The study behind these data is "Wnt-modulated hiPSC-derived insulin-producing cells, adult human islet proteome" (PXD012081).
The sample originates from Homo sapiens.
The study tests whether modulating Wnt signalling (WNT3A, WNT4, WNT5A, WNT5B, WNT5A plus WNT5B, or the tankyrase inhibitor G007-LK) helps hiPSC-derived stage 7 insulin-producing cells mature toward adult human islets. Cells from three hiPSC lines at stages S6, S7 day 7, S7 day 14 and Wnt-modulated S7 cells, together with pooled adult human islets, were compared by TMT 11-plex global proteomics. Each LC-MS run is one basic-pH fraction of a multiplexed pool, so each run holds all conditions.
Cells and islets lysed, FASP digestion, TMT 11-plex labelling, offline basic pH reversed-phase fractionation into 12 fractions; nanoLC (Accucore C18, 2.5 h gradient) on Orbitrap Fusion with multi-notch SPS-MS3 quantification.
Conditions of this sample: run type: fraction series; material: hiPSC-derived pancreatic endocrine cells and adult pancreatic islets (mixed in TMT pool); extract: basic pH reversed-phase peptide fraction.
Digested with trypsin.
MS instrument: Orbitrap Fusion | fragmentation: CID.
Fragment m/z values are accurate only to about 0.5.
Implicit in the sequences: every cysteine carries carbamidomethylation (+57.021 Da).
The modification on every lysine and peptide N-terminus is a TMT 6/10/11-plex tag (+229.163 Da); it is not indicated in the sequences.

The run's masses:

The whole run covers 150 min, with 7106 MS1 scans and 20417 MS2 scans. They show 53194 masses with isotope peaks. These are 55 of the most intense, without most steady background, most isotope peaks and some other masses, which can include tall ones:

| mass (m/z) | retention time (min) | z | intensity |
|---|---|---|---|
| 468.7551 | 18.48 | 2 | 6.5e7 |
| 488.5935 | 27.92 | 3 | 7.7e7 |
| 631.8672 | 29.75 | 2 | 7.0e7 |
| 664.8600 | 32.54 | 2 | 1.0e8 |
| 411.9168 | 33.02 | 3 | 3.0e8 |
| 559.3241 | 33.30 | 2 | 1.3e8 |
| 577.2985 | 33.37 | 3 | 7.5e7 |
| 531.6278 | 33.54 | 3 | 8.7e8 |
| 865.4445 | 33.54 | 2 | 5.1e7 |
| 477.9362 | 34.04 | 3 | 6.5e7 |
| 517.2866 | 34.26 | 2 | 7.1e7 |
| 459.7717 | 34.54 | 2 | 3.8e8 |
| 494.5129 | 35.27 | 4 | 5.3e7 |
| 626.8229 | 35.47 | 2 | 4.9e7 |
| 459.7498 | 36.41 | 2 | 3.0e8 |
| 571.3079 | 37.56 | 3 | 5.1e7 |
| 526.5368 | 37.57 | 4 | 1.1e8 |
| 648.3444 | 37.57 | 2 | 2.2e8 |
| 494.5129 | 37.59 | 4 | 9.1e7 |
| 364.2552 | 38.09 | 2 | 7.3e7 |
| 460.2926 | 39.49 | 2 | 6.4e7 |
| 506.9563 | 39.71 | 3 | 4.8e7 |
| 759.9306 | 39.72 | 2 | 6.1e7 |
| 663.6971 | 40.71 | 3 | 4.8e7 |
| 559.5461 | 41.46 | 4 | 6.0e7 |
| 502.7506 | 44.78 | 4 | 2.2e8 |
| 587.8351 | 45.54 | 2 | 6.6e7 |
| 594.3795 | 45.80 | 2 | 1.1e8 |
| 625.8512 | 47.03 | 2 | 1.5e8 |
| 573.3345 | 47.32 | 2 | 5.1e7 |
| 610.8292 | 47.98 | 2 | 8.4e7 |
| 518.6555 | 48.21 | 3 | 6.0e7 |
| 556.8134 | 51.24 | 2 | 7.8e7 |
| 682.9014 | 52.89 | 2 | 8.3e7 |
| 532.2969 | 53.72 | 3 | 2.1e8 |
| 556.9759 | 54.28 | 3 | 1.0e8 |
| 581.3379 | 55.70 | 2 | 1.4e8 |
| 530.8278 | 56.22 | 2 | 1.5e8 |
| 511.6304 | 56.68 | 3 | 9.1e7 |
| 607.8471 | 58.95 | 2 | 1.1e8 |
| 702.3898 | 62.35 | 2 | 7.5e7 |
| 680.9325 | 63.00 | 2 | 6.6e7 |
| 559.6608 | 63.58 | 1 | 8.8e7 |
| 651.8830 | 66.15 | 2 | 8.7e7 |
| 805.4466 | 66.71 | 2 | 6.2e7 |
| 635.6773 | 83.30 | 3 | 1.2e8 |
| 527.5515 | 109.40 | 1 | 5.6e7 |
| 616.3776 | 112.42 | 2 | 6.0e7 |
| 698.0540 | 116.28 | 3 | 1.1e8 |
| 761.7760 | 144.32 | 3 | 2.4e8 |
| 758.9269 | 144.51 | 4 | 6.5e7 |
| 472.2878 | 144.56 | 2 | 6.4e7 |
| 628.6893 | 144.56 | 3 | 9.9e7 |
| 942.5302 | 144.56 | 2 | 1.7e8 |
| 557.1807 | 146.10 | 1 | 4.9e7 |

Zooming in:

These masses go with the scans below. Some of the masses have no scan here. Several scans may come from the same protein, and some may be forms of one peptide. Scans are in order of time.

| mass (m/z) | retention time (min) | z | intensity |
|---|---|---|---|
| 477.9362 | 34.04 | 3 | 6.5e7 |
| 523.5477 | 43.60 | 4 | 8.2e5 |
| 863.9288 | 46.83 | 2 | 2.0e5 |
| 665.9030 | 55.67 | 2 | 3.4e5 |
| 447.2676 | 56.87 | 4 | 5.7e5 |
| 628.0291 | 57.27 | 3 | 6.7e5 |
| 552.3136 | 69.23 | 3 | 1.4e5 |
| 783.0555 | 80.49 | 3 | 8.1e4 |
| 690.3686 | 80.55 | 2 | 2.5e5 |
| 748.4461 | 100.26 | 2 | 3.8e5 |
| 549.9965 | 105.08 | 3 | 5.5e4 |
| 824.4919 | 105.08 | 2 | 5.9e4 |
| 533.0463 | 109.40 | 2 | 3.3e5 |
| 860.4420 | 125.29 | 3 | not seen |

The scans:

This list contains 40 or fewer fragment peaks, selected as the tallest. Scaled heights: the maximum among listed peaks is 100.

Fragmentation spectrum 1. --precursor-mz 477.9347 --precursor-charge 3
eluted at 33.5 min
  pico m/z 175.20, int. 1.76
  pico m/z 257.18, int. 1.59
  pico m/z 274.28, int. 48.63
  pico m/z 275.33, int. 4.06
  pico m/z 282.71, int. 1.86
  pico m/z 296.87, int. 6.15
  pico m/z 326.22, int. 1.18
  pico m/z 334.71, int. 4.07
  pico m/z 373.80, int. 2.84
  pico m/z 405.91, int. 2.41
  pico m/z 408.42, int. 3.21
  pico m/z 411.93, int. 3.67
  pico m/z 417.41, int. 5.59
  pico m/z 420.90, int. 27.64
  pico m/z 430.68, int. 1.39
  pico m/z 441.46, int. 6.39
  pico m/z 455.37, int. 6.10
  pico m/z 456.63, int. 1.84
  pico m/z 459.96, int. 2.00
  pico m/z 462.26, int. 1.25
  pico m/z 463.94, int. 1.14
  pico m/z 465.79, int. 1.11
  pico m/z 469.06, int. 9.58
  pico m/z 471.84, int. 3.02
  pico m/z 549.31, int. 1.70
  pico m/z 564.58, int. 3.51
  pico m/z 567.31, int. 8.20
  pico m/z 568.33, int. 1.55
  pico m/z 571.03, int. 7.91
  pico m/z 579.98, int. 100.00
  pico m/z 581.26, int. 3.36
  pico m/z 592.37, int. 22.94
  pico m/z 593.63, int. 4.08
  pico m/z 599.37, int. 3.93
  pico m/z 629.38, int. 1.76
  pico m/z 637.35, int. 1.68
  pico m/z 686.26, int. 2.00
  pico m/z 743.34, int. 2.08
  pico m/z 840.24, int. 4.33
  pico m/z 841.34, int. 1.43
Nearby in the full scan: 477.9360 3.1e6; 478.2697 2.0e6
Assigned peaks: 274.28 y2 | 296.87 b4++ | 334.71 y6-H2O++ | 373.80 b6++ | 408.42 b7-H2O++ | 411.93 y8-H2O++ | 417.41 b7++ | 420.90 y8++ | 455.37 b3 | 571.03 b10-H2O++ | 579.98 b10++ | 581.26 y5-H2O | 592.37 b4 | 599.37 y5 | 743.34 y7
Best hit: GPAHPGSPIDVR
Conf.: almost certain, 99%
Protein: Carboxypeptidase A1 (CPA1, P15085)

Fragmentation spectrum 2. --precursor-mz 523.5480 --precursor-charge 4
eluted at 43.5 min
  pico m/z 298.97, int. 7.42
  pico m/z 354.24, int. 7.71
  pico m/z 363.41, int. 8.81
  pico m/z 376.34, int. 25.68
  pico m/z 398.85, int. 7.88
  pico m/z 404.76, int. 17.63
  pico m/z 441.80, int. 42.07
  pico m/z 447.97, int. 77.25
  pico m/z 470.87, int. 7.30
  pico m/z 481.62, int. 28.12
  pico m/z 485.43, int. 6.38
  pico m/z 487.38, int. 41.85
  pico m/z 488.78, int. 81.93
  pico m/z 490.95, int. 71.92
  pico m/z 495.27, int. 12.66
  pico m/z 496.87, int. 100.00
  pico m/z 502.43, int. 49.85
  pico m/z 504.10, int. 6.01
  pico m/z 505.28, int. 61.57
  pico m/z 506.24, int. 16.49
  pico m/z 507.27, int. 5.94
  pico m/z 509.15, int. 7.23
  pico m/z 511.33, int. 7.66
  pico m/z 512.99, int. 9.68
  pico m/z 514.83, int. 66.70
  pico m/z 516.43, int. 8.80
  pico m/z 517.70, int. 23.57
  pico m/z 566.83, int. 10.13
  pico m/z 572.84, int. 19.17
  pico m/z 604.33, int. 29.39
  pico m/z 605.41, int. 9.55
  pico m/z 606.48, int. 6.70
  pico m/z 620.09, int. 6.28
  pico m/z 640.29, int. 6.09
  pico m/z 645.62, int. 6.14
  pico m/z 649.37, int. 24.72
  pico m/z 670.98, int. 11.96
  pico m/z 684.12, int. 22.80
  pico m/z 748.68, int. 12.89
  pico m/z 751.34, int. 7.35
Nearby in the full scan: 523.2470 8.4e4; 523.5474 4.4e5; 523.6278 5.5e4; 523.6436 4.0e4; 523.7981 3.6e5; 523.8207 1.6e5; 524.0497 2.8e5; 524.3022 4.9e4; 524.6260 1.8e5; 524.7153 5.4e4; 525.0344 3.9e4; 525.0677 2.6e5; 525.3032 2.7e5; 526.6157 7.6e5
Assigned peaks: 363.41 b4++ | 376.34 y1 | 404.76 b6+++ | 447.97 b7+++ | 495.27 b2 | 496.87 b8+++ | 505.28 y2 | 506.24 y2 isotope | 572.84 b10+++ or y10-H2O+++ | 604.33 y3 | 605.41 y3 isotope | 670.98 b7++ | 684.12 y7++ | 748.68 y8++ | 751.34 y4
Best hit: QHTEEKEFVEK
Conf.: almost certain, 99%
Protein: Ral GTPase-activating protein subunit alpha-1 (RALGAPA1, Q6GYQ0)

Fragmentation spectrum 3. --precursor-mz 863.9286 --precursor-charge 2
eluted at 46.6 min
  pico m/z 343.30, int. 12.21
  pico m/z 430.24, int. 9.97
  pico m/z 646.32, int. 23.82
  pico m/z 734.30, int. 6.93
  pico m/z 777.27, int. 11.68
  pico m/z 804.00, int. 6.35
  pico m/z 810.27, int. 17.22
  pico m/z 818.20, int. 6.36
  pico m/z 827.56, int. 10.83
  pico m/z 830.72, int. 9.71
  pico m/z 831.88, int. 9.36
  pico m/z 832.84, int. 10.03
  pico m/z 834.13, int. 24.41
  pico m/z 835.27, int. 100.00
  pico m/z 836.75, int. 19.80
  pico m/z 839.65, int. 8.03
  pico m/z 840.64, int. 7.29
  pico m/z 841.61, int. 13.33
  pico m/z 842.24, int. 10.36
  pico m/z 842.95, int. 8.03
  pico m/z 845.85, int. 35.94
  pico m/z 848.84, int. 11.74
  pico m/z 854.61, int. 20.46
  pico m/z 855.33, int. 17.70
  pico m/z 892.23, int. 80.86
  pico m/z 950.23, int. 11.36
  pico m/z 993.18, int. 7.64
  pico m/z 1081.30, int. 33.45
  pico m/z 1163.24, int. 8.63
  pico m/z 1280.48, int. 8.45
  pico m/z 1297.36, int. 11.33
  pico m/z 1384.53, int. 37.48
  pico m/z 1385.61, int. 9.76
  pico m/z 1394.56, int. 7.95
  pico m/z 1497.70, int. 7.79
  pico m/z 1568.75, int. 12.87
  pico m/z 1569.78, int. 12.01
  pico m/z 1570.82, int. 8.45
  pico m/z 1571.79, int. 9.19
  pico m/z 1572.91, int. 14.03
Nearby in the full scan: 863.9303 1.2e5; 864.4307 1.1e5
Assigned peaks: 343.30 b1 | 430.24 b2 | 646.32 b4 | 734.30 y7 | 777.27 b5 | 818.20 y8-NH3 | 835.27 y8 | 854.61 p-H2O++ | 892.23 b6 | 950.23 y9 | 993.18 b7 | 1081.30 y10 | 1163.24 b9-H2O | 1280.48 b10 | 1297.36 y12 | 1384.53 y13 | 1385.61 y13 isotope | 1394.56 b11
Best hit: LSSEMN[Deamidated]TSTVNSAR
Conf.: almost certain, 99%
Protein: Lamin-B1 (LMNB1, P20700)

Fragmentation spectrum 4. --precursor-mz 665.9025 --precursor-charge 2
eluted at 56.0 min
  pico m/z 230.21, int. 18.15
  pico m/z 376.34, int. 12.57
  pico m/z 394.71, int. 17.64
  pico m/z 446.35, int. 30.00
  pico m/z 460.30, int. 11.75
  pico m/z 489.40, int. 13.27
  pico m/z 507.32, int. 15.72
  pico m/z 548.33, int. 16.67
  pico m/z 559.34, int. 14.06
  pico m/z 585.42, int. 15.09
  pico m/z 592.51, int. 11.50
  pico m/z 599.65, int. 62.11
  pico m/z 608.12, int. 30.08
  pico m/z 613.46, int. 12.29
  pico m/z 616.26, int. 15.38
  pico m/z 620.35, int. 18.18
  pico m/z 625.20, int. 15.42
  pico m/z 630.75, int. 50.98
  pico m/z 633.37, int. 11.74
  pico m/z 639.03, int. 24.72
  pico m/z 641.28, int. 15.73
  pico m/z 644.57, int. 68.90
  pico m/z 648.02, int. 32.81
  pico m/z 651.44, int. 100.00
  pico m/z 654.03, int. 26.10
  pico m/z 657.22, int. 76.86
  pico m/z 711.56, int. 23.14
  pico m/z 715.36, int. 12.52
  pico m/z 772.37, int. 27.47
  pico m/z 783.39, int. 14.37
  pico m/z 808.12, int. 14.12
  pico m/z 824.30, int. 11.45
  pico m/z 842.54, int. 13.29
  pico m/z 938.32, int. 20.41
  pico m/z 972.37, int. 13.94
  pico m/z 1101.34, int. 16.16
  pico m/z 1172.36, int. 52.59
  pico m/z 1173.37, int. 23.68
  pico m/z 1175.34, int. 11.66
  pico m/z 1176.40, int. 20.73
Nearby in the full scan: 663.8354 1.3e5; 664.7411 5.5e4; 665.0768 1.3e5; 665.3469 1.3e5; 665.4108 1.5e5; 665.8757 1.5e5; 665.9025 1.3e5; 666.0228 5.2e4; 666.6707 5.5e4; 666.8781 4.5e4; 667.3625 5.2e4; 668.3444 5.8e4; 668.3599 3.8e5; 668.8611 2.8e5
Assigned peaks: 376.34 y1 | 460.30 b2 | 489.40 y2 | 559.34 b3 | 616.26 b4 | 657.22 p-H2O++ | 715.36 y4 | 772.37 y5 | 824.30 b6-H2O | 842.54 b6 | 972.37 y7
Best hit: ETVGPELK
Conf.: almost certain, 99%
Protein: Chromatin remodeling regulator CECR2 (CECR2, Q9BXF3)

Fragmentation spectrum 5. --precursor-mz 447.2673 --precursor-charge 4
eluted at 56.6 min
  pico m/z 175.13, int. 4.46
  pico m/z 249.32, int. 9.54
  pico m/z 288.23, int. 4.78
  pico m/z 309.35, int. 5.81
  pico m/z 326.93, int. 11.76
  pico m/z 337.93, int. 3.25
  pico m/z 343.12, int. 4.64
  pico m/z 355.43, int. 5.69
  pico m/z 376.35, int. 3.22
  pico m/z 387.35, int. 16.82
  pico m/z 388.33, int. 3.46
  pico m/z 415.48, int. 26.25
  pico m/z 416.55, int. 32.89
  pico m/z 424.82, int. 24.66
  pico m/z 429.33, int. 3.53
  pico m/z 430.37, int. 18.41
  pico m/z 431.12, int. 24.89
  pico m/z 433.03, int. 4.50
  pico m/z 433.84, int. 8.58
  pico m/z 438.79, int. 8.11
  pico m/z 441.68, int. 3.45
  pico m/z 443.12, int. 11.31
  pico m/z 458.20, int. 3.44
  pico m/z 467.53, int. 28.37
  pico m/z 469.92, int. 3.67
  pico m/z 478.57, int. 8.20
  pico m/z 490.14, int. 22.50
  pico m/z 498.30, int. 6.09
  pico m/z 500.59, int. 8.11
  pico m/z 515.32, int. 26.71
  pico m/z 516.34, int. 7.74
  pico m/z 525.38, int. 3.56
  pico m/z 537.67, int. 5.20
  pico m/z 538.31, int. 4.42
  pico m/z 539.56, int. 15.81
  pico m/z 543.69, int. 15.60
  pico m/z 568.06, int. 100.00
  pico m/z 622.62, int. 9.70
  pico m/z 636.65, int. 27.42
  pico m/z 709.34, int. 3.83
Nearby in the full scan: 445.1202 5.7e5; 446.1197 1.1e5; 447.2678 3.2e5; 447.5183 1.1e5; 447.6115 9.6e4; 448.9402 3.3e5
Assigned peaks: 175.13 y1 | 288.23 y2 | 326.93 y5++ | 355.43 y6++ | 387.35 y3 | 388.33 y3 isotope | 416.55 b3++ | 424.82 b7+++ | 443.12 p-H2O++++ | 467.53 b8+++ | 478.57 y8++ | 490.14 b4++ | 498.30 y4-NH3 | 500.59 b9+++ | 515.32 y4 | 516.34 y4 isotope | 539.56 b5++ | 568.06 b6++ | 636.65 b7++ | 709.34 y6
Best hit: KEDFVGHQVLR
Conf.: highly likely, 90%
Protein: Carboxypeptidase A1 (CPA1, P15085)

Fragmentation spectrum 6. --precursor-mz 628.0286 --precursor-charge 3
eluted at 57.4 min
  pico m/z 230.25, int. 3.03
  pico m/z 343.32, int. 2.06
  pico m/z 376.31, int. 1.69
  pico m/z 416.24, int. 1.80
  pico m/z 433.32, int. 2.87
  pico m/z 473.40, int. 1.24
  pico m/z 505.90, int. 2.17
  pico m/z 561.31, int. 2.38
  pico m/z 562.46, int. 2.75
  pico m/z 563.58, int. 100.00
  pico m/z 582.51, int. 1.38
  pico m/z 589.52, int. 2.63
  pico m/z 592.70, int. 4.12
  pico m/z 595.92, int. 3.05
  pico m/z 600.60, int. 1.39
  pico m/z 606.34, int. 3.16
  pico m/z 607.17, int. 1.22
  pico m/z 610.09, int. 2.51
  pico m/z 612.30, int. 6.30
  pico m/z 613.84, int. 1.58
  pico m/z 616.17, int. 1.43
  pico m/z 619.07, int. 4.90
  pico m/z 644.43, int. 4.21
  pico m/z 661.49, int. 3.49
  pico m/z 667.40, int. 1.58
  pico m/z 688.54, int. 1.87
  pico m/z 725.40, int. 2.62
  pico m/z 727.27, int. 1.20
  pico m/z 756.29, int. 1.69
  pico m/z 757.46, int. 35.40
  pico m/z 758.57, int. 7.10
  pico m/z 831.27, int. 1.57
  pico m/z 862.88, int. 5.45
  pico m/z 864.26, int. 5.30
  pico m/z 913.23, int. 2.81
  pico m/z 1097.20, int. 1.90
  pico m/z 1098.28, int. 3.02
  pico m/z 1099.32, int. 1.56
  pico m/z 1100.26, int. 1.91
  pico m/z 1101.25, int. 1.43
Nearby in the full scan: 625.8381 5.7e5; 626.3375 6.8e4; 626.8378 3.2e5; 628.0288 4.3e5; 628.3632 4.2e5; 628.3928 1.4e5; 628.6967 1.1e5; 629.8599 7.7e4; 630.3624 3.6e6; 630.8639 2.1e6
Assigned peaks: 433.32 y2 | 505.90 b4++ | 561.31 y3 | 563.58 b5++ | 661.49 b7++ | 725.40 b8++ | 757.46 y5 | 758.57 y5 isotope
Best hit: MYKEDPVQGK
Conf.: almost certain, 99%
Protein: Chromatin remodeling regulator CECR2 (CECR2, Q9BXF3)

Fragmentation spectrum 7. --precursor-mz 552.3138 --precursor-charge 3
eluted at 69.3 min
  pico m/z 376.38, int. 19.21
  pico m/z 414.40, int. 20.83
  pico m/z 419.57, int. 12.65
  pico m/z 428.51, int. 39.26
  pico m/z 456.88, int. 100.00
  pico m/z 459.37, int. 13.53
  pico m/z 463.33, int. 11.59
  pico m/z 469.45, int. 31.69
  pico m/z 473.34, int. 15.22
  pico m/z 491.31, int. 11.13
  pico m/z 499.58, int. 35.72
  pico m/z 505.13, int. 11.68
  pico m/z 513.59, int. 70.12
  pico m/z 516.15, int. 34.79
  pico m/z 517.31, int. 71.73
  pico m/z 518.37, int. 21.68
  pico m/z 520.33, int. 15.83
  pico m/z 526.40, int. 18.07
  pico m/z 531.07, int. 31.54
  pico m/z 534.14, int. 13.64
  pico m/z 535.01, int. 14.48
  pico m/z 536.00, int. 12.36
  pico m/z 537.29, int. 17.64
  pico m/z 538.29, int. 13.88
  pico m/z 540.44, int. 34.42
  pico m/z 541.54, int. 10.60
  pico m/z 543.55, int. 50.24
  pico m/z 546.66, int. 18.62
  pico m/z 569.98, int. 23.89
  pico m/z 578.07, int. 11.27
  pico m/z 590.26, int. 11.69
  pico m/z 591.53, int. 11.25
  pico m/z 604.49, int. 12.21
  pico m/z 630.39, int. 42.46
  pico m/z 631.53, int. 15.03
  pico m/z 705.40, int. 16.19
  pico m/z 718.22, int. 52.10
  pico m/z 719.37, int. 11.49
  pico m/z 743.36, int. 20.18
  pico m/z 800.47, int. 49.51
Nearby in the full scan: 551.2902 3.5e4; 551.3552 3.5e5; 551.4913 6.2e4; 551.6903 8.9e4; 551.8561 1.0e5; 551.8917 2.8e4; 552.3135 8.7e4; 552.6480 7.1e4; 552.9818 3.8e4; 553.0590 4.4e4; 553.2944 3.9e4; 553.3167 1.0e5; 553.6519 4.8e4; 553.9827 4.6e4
Assigned peaks: 456.88 b6++ | 459.37 b2 | 469.45 y9++ | 513.59 b7++ | 517.31 y5 | 518.37 y5 isotope | 569.98 b8++ | 590.26 b3 | 604.49 b9-H2O++ | 630.39 y6 | 631.53 y6 isotope | 705.40 b11++ | 718.22 b4 | 719.37 b4 isotope | 743.36 y7 | 800.47 y8
Best hit: TQMQHGLISIAAR
Conf.: almost certain, 99%
Protein: Ral GTPase-activating protein subunit alpha-1 (RALGAPA1, Q6GYQ0)

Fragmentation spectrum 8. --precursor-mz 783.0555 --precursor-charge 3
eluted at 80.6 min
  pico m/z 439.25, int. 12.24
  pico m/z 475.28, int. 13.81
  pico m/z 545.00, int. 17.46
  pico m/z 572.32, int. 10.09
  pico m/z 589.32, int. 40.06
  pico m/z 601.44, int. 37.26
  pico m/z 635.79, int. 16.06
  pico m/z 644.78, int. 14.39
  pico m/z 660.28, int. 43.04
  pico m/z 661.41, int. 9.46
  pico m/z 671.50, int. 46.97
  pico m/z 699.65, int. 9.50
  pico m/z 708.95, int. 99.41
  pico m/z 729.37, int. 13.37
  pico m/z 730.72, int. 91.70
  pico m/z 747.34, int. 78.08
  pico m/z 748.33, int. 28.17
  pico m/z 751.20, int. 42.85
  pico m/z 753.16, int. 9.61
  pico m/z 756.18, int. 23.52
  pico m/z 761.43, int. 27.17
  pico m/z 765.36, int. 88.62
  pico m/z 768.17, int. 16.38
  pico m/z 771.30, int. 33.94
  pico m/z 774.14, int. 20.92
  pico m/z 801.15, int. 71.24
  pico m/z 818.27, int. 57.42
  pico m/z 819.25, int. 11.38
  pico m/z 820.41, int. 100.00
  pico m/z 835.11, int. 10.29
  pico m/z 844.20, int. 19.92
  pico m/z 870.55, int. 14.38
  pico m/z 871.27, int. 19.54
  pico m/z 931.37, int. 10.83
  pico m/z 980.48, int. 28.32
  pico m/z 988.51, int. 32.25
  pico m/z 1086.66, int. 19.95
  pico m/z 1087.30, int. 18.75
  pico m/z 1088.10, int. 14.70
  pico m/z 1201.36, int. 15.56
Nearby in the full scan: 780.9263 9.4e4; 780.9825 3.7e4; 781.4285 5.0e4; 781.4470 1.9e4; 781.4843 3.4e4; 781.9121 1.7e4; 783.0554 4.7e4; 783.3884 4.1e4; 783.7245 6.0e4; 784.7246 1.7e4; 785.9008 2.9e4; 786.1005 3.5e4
Assigned peaks: 475.28 y4 | 572.32 y5-NH3 | 589.32 y5 | 601.44 b10++ | 635.79 b11-H2O++ | 644.78 b11++ | 660.28 y6 | 661.41 y6 isotope | 671.50 b12-H2O++ | 708.95 b13++ | 729.37 y7-H2O | 747.34 y7 | 748.33 y7 isotope | 765.36 b14++ | 801.15 b15++ | 818.27 y8 | 819.25 y8 isotope | 820.41 b5 | 931.37 y9 | 980.48 b19++ | 988.51 y10 | 1087.30 b21++
Best hit: SEENMPGGGLSAGLASANSNVR
Conf.: highly likely, 90%
Protein: Ral GTPase-activating protein subunit alpha-1 (RALGAPA1, Q6GYQ0)

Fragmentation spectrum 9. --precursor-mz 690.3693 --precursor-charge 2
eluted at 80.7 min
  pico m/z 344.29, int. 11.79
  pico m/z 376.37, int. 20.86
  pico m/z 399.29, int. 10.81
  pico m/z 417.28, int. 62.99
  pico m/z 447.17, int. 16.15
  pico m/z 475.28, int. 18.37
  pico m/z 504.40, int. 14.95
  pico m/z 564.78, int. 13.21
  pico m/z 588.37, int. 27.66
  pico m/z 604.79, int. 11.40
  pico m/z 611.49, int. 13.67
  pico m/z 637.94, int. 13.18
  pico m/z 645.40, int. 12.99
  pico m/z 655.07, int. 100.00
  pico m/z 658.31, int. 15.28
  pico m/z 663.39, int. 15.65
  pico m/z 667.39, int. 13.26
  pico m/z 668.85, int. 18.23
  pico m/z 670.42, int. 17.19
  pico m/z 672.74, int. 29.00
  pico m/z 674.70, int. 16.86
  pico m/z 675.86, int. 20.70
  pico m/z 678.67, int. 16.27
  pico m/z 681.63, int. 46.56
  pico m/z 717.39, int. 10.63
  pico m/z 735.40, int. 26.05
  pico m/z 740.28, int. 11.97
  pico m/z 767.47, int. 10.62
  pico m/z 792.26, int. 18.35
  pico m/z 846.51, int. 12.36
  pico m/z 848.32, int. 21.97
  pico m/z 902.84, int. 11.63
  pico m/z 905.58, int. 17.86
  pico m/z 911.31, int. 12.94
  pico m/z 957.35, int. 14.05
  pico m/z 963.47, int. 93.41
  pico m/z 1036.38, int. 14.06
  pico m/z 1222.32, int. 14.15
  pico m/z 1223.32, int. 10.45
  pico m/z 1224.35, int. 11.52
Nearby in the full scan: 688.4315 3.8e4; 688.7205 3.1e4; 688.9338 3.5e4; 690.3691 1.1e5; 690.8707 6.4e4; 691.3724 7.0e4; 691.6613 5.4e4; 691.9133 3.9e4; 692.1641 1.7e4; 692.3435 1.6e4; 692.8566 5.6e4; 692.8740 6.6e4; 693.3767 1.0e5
Assigned peaks: 344.29 b1 | 399.29 y3-H2O | 417.28 y3 | 447.17 a2 | 475.28 b2 | 588.37 b3 | 645.40 y5 | 681.63 p-H2O++ | 717.39 b4-H2O | 735.40 b4 | 792.26 y6 | 848.32 b5 | 905.58 y7 | 963.47 b6 | 1036.38 y8
Best hit: NMIFIDQNR
Conf.: almost certain, 99%
Protein: Translation factor GUF1, mitochondrial (GUF1, Q8N442)

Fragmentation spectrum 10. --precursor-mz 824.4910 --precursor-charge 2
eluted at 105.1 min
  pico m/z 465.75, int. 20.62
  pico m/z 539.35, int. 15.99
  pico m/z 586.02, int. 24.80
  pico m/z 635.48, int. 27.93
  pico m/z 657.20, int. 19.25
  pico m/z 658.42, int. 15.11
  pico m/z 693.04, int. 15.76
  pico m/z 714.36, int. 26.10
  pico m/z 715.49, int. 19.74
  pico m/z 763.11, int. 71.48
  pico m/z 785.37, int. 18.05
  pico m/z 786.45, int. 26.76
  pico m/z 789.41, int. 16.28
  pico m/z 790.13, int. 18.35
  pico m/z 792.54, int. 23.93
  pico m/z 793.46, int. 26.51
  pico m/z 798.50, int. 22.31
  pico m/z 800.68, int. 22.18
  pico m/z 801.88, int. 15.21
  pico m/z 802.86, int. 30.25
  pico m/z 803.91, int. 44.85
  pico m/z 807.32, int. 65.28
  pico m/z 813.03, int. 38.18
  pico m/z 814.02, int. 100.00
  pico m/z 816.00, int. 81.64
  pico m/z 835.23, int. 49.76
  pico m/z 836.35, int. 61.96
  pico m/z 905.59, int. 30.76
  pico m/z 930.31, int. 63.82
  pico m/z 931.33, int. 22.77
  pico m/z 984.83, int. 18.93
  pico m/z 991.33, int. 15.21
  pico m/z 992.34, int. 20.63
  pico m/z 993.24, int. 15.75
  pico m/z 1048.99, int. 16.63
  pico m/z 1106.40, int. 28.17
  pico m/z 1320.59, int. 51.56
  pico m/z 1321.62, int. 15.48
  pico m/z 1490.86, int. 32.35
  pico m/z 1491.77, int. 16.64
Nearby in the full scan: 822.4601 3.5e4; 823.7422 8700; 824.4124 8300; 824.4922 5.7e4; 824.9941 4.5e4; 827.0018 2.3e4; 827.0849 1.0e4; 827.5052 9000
Assigned peaks: 539.35 y5 | 657.20 b4 | 714.36 b5 | 785.37 a6 | 813.03 b6 | 835.23 y8 | 991.33 y10
Best hit: VTLNGVPAQPLGPR
Conf.: highly likely, 90%
Protein: Intercellular adhesion molecule 1 (ICAM1, P05362)

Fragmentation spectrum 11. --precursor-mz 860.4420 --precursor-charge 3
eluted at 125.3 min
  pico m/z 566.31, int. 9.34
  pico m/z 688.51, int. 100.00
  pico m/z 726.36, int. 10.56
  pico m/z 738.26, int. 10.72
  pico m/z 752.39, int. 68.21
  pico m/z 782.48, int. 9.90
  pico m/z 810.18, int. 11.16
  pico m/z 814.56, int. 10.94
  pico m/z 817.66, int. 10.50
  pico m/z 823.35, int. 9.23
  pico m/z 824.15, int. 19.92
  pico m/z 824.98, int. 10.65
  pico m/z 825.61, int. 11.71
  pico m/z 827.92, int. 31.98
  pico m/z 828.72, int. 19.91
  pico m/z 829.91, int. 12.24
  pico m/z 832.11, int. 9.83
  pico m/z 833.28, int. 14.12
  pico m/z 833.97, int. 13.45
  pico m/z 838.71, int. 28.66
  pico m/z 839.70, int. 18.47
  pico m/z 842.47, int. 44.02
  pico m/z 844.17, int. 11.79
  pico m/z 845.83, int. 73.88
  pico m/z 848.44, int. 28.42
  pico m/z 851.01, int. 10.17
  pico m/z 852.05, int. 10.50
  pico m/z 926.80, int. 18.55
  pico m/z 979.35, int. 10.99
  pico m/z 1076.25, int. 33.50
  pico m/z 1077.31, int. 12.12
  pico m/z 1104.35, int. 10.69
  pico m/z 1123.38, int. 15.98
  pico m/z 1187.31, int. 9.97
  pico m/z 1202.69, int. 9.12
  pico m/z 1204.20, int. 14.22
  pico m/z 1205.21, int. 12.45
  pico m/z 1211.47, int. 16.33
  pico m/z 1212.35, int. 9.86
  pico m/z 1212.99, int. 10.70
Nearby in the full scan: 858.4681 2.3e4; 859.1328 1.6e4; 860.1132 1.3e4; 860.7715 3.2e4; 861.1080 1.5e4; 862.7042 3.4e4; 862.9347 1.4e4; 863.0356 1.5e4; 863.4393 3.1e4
Assigned peaks: 566.31 b6++ | 752.39 b9++ | 814.56 b3 | 848.44 y7 | 979.35 y8 | 1076.25 y9 | 1077.31 y9 isotope | 1202.69 b17++
Best hit: LKNTSEQDQPMGGWEMIR isolated at M+1
Conf.: less likely, 35%
Not ruled out: LKNTSEQ[Deamidated]DQPMGGWEMIR (less likely, 25%); LKN[Deamidated]TSEQDQPMGGWEMIR (less likely, 10%)
Protein: Lamin-B1 (LMNB1, P20700), if the peptide is right

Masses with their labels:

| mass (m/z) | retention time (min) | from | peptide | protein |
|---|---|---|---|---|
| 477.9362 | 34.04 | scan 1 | GPAHPGSPIDVR | CPA1 |
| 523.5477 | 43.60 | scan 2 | QHTEEKEFVEK | RALGAPA1 |
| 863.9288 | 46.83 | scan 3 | LSSEMN[Deamidated]TSTVNSAR | LMNB1 |
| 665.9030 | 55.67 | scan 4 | ETVGPELK | CECR2 |
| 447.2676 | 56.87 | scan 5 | KEDFVGHQVLR | CPA1 |
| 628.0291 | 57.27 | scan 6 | MYKEDPVQGK | CECR2 |
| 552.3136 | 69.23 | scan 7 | TQMQHGLISIAAR | RALGAPA1 |
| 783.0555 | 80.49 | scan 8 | SEENMPGGGLSAGLASANSNVR | RALGAPA1 |
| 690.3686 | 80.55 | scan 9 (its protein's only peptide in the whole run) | NMIFIDQNR | GUF1 (rests on one peptide) |
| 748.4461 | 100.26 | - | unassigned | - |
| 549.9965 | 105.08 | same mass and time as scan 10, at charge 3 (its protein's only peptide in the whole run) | VTLNGVPAQPLGPR | ICAM1 (rests on one peptide) |
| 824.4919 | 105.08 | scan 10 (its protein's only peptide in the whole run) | VTLNGVPAQPLGPR | ICAM1 (rests on one peptide) |
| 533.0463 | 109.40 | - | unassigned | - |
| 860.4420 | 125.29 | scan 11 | LKNTSEQDQPMGGWEMIR isolated at M+1 (only a guess) | LMNB1, if the peptide is right |

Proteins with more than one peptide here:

- Scans 1 and 5: 2 peptides of Carboxypeptidase A1 (CPA1, P15085). These scans cover residues 17-27 and 55-66 of its 419 residues.
- Scans 2, 7 and 8: 3 peptides of Ral GTPase-activating protein subunit alpha-1 (RALGAPA1, Q6GYQ0). These scans cover residues 1495-1507, 1575-1596 and 1728-1738 of its 2036 residues.
- Scans 4 and 6: 2 peptides of Chromatin remodeling regulator CECR2 (CECR2, Q9BXF3). These scans cover residues 164-173 and 1019-1026 of its 1484 residues.